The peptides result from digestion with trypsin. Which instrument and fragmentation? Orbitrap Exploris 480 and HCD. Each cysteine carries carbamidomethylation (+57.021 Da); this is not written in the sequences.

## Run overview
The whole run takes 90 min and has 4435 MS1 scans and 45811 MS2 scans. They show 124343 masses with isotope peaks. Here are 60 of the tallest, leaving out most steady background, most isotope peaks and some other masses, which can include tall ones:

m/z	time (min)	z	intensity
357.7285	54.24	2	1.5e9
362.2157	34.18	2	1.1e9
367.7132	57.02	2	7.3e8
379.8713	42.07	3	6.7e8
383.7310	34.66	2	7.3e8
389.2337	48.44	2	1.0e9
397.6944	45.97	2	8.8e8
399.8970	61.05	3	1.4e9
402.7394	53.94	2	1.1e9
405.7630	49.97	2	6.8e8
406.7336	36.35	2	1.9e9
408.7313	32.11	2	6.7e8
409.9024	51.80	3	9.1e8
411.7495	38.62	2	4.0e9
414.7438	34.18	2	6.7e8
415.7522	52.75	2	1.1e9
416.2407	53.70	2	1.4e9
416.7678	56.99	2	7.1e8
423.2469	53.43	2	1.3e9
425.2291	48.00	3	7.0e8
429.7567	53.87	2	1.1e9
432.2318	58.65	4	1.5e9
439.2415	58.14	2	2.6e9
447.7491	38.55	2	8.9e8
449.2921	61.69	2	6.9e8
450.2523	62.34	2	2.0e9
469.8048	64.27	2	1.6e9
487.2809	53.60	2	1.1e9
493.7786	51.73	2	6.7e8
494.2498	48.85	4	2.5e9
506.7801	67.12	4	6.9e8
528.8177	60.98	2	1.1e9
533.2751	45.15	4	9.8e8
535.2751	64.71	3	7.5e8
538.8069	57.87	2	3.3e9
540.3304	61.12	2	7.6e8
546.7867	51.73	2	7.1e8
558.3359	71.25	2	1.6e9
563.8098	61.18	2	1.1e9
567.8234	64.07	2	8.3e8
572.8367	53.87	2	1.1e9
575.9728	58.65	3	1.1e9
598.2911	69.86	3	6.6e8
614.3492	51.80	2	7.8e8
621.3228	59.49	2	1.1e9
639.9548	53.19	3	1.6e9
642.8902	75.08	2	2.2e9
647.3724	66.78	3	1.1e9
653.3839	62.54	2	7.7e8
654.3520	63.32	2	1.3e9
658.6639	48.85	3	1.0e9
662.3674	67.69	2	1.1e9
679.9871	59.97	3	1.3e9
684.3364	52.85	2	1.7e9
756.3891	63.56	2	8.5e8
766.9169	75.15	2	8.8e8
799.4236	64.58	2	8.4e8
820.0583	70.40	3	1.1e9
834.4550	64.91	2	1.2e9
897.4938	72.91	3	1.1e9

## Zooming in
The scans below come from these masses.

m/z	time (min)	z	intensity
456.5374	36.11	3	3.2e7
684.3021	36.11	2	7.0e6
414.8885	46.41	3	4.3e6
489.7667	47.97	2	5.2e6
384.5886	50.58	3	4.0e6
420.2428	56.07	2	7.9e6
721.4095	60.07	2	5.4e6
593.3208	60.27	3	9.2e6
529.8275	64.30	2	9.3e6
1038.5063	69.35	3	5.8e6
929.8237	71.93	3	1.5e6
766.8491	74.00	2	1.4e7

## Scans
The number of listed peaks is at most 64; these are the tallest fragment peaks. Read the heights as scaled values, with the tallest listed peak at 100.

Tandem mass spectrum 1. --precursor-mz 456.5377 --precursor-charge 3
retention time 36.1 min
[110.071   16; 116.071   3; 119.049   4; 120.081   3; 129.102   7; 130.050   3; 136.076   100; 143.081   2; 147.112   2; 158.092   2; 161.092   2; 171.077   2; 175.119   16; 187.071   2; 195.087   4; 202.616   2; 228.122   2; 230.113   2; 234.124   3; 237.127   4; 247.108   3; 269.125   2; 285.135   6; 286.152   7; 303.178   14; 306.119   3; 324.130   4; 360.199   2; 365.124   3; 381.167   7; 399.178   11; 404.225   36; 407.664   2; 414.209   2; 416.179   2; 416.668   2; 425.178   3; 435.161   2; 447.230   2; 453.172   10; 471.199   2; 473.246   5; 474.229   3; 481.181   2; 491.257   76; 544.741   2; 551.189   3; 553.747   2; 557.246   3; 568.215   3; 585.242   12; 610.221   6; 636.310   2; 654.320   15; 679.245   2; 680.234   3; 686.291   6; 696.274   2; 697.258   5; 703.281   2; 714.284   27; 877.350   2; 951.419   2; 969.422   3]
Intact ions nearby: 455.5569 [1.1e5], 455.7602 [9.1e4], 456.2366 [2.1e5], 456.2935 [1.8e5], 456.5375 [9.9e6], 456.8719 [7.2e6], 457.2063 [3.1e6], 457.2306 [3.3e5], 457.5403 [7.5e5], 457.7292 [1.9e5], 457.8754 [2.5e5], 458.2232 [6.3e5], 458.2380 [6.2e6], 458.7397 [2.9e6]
Peak assignments: 175.12 y1 | 303.18 y2 | 404.23 y3 | 202.62 y3 2+ | 491.26 y4 | 654.32 y5 | 969.42 y8 | 553.75 y9 2+ | 399.18 b3 | 585.24 b5 | 714.28 b6 | 877.35 b7 | 158.09 y1-NH3 | 286.15 y2-NH3 | 473.25 y4-H2O | 474.23 y4-NH3 | 237.13 y4-H2O 2+ | 636.31 y5-H2O | 951.42 y8-H2O | 544.74 y9-H2O 2+ | 381.17 b3-H2O | 568.22 b5-NH3 | 696.27 b6-H2O | 697.26 b6-NH3 | 234.12 a2 | 557.25 a5 | 686.29 a6 | 187.07 int. GE | 195.09 int. HG | 230.11 int. TQ | 285.14 int. FH | 306.12 int. HGE-H2O | 324.13 int. HGE | 453.17 int. HGEE | 471.20 int. FHGE | 110.07 Imm-H | 120.08 Imm-F | 136.08 Imm-Y
Candidate: NFHGEEYSTQR
Estimated confidence: 99%

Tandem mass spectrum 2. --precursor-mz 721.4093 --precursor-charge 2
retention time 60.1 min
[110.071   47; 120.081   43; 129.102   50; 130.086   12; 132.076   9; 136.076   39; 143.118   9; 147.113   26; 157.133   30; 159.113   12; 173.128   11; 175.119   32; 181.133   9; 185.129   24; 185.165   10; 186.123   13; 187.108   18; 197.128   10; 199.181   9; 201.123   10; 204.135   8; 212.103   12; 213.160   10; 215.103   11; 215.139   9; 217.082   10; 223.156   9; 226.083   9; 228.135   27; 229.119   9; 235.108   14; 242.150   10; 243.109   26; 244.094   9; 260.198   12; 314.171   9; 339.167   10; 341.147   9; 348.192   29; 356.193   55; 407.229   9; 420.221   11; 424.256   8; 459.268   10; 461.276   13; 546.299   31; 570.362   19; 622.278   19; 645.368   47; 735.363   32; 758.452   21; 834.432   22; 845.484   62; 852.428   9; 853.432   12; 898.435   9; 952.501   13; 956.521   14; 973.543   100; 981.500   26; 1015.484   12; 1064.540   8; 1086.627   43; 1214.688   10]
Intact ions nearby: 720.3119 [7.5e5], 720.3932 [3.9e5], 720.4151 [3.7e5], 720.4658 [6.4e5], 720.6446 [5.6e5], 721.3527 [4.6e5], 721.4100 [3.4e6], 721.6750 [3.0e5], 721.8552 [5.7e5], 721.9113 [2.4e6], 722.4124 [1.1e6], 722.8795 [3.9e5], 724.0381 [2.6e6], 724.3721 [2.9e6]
Peak assignments: 175.12 y1 | 459.27 y4 | 546.30 y5 | 645.37 y6 | 758.45 y7 | 845.48 y8 | 973.54 y9 | 1086.63 y10 | 1214.69 y11 | 228.14 b2 | 356.19 b3 | 956.52 y9-NH3 | 339.17 b3-NH3
Candidate: INQIQSIVSGNLR
Estimated confidence: 99%
Likely co-fragmented peptide: VDVM[Oxidation]FVISDSSAR (2+), giving 215.10 b2 | 314.17 b3 | 420.22 y4 | 622.28 y6 | 735.36 y7 | 834.43 y8 | 981.50 y9

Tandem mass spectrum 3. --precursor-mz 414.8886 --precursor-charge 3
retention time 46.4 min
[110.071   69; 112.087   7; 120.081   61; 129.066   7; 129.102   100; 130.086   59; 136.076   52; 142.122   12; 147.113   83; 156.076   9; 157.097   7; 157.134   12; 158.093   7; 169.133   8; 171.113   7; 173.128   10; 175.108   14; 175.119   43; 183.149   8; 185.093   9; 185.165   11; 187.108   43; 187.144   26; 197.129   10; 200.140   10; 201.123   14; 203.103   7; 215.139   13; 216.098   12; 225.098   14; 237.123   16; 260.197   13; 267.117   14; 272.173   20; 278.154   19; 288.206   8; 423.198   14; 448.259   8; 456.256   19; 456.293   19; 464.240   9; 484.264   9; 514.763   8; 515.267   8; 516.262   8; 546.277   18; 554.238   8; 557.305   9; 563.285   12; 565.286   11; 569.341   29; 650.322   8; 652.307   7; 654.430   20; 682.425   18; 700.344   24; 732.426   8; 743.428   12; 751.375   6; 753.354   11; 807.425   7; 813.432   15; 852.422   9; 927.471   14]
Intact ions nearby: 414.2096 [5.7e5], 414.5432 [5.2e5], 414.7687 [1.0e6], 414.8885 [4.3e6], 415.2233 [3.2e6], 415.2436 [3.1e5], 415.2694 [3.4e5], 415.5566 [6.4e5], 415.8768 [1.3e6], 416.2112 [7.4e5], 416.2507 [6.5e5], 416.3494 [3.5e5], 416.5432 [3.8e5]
Peak assignments: 147.11 y1 | 278.15 y2 | 448.26 y4 | 563.29 y5 | 700.34 y6 | 813.43 y7 | 927.47 y8 | 464.24 y8 2+ | 514.76 y9 2+ | 565.29 y10 2+ | 215.14 b2 | 129.10 y1-H2O | 130.09 y1-NH3 | 197.13 b2-H2O | 187.14 a2 | 423.20 int. HDAV | 110.07 Imm-H | 515.27 y9 2+ isotope
Candidate: ITTNLHDAVMK
Estimated confidence: 99%

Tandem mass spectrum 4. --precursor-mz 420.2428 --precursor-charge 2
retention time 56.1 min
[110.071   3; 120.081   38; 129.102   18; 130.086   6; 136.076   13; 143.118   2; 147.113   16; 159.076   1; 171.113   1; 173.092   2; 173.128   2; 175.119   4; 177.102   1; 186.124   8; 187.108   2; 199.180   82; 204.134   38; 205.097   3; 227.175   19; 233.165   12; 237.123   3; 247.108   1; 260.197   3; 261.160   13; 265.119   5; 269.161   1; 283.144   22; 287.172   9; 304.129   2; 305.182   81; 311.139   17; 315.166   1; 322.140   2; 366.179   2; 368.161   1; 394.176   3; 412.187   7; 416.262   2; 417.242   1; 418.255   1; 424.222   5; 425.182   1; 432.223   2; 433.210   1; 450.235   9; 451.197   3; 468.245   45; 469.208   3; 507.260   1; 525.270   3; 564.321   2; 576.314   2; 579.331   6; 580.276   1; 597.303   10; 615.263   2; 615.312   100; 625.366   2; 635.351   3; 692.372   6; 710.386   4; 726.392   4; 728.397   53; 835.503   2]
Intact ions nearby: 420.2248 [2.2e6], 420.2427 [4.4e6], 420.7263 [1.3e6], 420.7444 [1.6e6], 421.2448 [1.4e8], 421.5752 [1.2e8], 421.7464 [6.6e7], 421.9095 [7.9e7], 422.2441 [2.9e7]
Peak assignments: none
Candidate: unassigned

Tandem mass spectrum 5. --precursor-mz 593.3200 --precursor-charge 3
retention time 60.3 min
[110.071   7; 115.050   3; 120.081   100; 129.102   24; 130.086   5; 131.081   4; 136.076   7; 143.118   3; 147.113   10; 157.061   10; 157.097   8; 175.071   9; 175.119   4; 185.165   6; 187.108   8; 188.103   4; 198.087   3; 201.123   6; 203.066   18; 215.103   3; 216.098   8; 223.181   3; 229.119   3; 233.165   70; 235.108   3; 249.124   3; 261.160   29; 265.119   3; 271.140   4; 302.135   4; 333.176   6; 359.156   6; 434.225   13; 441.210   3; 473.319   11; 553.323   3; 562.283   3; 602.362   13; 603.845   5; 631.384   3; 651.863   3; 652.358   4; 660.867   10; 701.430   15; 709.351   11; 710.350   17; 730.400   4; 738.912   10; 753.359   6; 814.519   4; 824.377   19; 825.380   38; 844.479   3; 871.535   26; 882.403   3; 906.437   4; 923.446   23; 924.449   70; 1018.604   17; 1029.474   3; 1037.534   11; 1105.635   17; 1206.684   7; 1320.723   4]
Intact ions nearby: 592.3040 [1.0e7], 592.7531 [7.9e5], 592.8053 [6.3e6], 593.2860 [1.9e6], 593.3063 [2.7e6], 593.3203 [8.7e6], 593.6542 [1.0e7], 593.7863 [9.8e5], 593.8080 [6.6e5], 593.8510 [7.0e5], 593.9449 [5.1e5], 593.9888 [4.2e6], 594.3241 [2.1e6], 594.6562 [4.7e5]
Peak assignments: 147.11 y1 | 473.32 y4 | 602.36 y5 | 701.43 y6 | 814.52 y7 | 871.54 y8 | 1018.60 y9 | 1105.64 y10 | 553.32 y10 2+ | 1206.68 y11 | 603.85 y11 2+ | 1320.72 y12 | 660.87 y12 2+ | 738.91 y14 2+ | 203.07 b2 | 302.14 b3 | 359.16 b4 | 129.10 y1-H2O | 130.09 y1-NH3 | 651.86 y12-H2O 2+ | 652.36 y12-NH3 2+ | 730.40 y14-NH3 2+ | 175.07 a2 | 271.14 int. GVN | 120.08 Imm-F
Candidate: SDVGVNTSFGLVEGLRK
Estimated confidence: 99%

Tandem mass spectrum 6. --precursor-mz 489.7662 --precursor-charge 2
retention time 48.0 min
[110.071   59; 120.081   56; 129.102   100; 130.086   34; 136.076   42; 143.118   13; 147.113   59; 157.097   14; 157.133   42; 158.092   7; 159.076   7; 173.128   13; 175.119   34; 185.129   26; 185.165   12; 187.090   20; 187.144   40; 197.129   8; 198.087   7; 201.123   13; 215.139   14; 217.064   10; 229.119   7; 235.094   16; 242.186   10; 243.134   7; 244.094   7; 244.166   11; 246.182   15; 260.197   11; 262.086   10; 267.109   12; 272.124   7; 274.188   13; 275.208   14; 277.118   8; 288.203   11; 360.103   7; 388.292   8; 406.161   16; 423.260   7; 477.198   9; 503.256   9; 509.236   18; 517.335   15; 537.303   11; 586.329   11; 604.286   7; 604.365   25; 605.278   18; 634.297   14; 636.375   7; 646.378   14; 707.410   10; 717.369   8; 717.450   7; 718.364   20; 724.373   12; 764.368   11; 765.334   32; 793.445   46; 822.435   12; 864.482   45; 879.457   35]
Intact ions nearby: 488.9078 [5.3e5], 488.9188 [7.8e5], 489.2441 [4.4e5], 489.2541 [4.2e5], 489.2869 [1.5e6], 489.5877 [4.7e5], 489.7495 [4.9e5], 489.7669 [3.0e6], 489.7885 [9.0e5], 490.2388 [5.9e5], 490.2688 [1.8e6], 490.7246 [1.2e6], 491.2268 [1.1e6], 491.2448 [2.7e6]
Peak assignments: 147.11 y1 | 260.20 y2 | 423.26 y3 | 537.30 y4 | 636.38 y5 | 707.41 y6 | 822.44 y7 | 879.46 y8 | 157.10 b2 | 272.12 b3 | 130.09 y1-NH3 | 242.19 y2-H2O | 129.10 a2 | 244.09 int. GDA | 136.08 Imm-Y
Candidate: VGDAVNYIK
Estimated confidence: 99%

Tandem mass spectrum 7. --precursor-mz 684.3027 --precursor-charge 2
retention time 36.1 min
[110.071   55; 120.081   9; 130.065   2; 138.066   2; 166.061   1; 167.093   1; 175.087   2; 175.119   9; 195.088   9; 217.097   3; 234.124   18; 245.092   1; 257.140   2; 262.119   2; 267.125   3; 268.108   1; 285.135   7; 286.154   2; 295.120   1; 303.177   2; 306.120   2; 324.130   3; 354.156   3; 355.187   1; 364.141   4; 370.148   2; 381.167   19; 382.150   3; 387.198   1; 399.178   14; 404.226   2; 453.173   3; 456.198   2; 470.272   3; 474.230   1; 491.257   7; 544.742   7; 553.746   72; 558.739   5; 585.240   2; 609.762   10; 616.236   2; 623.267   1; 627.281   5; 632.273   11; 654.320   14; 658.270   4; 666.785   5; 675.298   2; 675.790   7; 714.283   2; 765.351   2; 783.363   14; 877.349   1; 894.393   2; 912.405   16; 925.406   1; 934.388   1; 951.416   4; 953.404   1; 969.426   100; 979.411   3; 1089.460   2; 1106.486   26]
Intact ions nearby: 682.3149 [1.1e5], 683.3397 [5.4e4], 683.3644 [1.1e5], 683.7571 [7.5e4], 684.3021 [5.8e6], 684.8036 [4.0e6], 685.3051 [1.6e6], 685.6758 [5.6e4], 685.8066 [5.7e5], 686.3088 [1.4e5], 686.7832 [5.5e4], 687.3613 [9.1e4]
The same neutral mass as scan 1, at another charge and at about the same time. The peaks in common include scan 1's b7, y1, y2, y3, y4, y5, y8 and y9 2+.
Peak assignments: 175.12 y1 | 303.18 y2 | 404.23 y3 | 491.26 y4 | 654.32 y5 | 783.36 y6 | 912.41 y7 | 969.43 y8 | 1106.49 y9 | 553.75 y9 2+ | 627.28 y10 2+ | 262.12 b2 | 399.18 b3 | 456.20 b4 | 585.24 b5 | 714.28 b6 | 877.35 b7 | 286.15 y2-NH3 | 387.20 y3-NH3 | 474.23 y4-NH3 | 765.35 y6-H2O | 894.39 y7-H2O | 951.42 y8-H2O | 1089.46 y9-NH3 | 544.74 y9-H2O 2+ | 245.09 b2-NH3 | 381.17 b3-H2O | 382.15 b3-NH3 | 234.12 a2 | 675.30 precursor-H2O 2+ | 675.79 precursor-NH3 2+ | 167.09 int. HG-CO | 195.09 int. HG | 257.14 int. FH-CO | 285.14 int. FH | 306.12 int. HGE-H2O | 324.13 int. HGE | 453.17 int. HGEE | 110.07 Imm-H | 120.08 Imm-F
Candidate: NFHGEEYSTQR
Estimated confidence: 99%

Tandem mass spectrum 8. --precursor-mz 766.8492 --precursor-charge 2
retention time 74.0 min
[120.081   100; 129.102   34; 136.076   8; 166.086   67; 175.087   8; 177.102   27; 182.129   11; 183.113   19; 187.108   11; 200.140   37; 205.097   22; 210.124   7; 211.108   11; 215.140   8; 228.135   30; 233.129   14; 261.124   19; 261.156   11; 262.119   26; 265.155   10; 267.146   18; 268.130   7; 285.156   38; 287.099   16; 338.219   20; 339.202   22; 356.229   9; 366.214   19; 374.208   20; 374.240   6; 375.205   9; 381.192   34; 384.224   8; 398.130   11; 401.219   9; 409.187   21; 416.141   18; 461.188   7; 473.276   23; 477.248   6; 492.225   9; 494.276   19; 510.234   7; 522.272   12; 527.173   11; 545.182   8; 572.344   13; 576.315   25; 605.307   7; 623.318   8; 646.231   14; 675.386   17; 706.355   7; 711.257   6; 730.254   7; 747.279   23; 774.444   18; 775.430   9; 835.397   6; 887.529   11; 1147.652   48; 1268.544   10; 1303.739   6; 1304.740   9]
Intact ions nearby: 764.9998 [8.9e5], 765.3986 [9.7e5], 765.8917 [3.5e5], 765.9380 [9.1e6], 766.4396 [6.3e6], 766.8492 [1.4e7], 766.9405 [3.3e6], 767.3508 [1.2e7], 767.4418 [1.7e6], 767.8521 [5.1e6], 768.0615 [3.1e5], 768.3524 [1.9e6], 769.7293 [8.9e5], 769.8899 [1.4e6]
Peak assignments: 166.09 y1 | 265.16 y2 | 205.10 b2 | 262.12 b3 | 409.19 b4 | 522.27 b5 | 623.32 b6 | 1268.54 b12 | 605.31 b6-H2O | 706.36 b7-H2O | 835.40 b8-H2O | 177.10 a2 | 381.19 a4 | 494.28 a5 | 287.10 int. GND | 416.14 int. EGND | 461.19 int. TTEE | 120.08 Imm-F
Candidate: GFGFITTEEGNDVF
Estimated confidence: 99%

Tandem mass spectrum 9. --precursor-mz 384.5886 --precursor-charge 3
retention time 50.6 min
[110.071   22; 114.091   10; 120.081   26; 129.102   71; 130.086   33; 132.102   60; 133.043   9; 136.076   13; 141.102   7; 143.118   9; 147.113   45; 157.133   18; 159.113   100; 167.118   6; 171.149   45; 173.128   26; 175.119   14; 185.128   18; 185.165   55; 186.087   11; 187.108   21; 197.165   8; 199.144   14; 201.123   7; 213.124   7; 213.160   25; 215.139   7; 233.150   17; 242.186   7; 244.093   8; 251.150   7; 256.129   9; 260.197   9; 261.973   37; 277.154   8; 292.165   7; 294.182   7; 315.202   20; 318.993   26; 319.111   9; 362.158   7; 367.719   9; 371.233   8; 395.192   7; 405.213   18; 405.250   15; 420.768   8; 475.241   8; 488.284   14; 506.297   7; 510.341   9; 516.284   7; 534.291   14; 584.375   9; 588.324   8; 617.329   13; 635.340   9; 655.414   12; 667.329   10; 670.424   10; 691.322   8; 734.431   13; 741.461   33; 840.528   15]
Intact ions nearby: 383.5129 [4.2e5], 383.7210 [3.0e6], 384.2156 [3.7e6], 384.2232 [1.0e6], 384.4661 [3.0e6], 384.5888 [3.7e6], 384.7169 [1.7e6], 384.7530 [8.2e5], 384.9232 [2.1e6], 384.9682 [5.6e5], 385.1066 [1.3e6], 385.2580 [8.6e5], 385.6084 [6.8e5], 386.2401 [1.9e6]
Peak assignments: 147.11 y1 | 315.20 y3 | 670.42 y6 | 741.46 y7 | 371.23 y7 2+ | 840.53 y8 | 420.77 y8 2+ | 199.14 b2 | 129.10 y1-H2O | 130.09 y1-NH3 | 201.12 y2-NH3 | 171.15 a2
Candidate: VVIVANLKPAK
Estimated confidence: 99%

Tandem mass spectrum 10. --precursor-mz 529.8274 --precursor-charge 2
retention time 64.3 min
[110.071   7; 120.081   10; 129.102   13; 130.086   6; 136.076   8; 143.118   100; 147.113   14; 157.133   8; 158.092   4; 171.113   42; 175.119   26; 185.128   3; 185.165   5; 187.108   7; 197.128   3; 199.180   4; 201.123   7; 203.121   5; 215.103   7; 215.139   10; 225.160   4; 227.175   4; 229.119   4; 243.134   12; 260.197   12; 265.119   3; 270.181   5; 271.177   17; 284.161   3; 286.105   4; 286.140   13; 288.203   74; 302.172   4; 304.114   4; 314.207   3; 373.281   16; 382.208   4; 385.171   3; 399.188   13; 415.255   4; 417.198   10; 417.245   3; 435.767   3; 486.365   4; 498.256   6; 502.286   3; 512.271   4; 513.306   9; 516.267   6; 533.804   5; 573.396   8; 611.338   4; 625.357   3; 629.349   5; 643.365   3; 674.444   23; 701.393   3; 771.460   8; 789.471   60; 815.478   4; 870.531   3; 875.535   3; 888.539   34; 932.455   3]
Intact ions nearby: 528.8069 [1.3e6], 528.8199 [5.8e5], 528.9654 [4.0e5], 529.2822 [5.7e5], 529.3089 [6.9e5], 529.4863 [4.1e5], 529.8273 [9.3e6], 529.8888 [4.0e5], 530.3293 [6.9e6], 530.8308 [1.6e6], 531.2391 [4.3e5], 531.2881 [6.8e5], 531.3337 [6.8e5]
Peak assignments: 147.11 y1 | 260.20 y2 | 373.28 y3 | 486.37 y4 | 573.40 y5 | 674.44 y6 | 789.47 y7 | 888.54 y8 | 171.11 b2 | 270.18 b3 | 129.10 y1-H2O | 130.09 y1-NH3 | 771.46 y7-H2O | 870.53 y8-H2O | 435.77 y8-H2O 2+ | 143.12 a2 | 187.11 int. VD-CO | 199.18 int. IL-CO | 201.12 int. SI | 215.10 int. VD | 227.18 int. IL | 284.16 int. TSI-H2O | 286.11 int. DTS-H2O | 302.17 int. TSI | 304.11 int. DTS | 314.21 int. SIL | 415.26 int. TSIL | 417.20 int. DTSI
Candidate: GLVDTSILLK
Estimated confidence: 99%

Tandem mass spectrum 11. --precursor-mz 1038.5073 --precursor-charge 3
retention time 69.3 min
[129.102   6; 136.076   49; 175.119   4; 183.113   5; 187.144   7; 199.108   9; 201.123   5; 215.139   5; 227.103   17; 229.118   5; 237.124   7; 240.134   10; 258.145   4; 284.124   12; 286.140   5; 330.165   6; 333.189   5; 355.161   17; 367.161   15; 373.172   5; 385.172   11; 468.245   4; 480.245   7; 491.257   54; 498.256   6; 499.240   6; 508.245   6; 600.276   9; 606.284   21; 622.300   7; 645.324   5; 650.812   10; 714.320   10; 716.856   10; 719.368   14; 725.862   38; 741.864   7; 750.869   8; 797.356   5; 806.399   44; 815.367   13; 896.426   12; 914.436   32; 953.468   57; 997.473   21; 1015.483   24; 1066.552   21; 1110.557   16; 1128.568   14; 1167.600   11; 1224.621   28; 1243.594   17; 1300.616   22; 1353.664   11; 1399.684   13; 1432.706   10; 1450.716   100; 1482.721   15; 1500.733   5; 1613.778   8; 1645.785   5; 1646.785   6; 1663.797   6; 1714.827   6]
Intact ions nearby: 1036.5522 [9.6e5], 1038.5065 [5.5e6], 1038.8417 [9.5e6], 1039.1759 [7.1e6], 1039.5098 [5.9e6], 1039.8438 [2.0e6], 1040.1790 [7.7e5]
Peak assignments: 175.12 y1 | 333.19 y3 | 491.26 y5 | 606.28 y6 | 719.37 y7 | 806.40 y8 | 953.47 y9 | 1066.55 y10 | 1167.60 y11 | 1224.62 y12 | 1353.66 y13 | 1450.72 y14 | 725.86 y14 2+ | 1613.78 y15 | 1714.83 y16 | 229.12 b2 | 600.28 b5 | 714.32 b6 | 815.37 b7 | 914.44 b8 | 1015.48 b9 | 508.25 b9 2+ | 1128.57 b10 | 1243.59 b11 | 622.30 b11 2+ | 1300.62 b12 | 650.81 b12 2+ | 1399.68 b13 | 1500.73 b14 | 750.87 b14 2+ | 1663.80 b15 | 237.12 y5-H2O 2+ | 1432.71 y14-H2O | 716.86 y14-H2O 2+ | 797.36 b7-H2O | 896.43 b8-H2O | 997.47 b9-H2O | 499.24 b9-H2O 2+ | 1110.56 b10-H2O | 1482.72 b14-H2O | 741.86 b14-H2O 2+ | 1645.79 b15-H2O | 201.12 a2 | 187.14 int. TI-CO | 199.11 int. PE-CO | 215.14 int. TI | 227.10 int. PE | 240.13 int. GVT-H2O | 258.15 int. GVT | 284.12 int. PEG | 286.14 int. IDG | 330.17 int. TID | 373.17 int. DGVT | 385.17 int. PEGT | 498.26 int. PEGTL | 645.32 int. PEGTLF | 136.08 Imm-Y | 1646.79 b15-H2O isotope
Candidate: IDYAHNTVTIDGVTYPEGTLFSIDGTTGR
Estimated confidence: 99%

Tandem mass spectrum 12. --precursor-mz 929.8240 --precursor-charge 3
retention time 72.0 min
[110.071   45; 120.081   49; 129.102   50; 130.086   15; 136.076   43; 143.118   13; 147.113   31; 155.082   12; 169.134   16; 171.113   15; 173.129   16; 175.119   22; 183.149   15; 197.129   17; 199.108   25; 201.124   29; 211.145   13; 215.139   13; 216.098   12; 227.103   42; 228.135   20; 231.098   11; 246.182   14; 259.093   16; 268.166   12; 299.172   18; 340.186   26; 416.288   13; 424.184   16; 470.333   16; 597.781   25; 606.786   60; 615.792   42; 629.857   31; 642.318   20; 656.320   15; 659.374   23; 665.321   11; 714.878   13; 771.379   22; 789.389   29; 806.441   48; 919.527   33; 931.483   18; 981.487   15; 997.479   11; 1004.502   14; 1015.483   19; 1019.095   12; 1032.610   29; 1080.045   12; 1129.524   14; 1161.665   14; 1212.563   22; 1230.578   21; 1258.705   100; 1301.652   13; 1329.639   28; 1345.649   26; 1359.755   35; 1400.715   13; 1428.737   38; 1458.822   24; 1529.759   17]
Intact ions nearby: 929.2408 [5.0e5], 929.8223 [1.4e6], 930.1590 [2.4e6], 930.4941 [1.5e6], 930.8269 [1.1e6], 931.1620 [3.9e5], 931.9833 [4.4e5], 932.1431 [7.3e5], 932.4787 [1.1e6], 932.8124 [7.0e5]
Peak assignments: 147.11 y1 | 246.18 y2 | 416.29 y4 | 659.37 y6 | 806.44 y7 | 919.53 y8 | 1032.61 y9 | 1258.71 y11 | 629.86 y11 2+ | 1359.76 y12 | 1458.82 y13 | 259.09 b2 | 642.32 b5 | 789.39 b6 | 1015.48 b8 | 1129.52 b9 | 1230.58 b10 | 615.79 b10 2+ | 1329.64 b11 | 665.32 b11 2+ | 1529.76 b13 | 129.10 y1-H2O | 130.09 y1-NH3 | 771.38 b6-H2O | 997.48 b8-H2O | 1212.56 b10-H2O | 606.79 b10-H2O 2+ | 656.32 b11-H2O 2+ | 231.10 a2 | 1301.65 a11 | 143.12 int. GI-CO | 171.11 int. GI | 173.13 int. TV-CO | 199.11 int. TP | 201.12 int. TV | 216.10 int. NT | 227.10 int. PE | 228.14 int. LN | 340.19 int. PEL | 120.08 Imm-F
Candidate: EELNRFPENTVVTPELLFNEGIVK
Estimated confidence: 99%

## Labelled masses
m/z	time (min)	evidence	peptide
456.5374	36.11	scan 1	NFHGEEYSTQR
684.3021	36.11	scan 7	NFHGEEYSTQR
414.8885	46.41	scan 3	ITTNLHDAVMK
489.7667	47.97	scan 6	VGDAVNYIK
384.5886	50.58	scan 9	VVIVANLKPAK
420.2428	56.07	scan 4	unassigned
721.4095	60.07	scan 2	INQIQSIVSGNLR
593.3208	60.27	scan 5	SDVGVNTSFGLVEGLRK
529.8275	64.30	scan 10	GLVDTSILLK
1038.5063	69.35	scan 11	IDYAHNTVTIDGVTYPEGTLFSIDGTTGR
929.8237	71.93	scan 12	EELNRFPENTVVTPELLFNEGIVK
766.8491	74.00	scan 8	GFGFITTEEGNDVF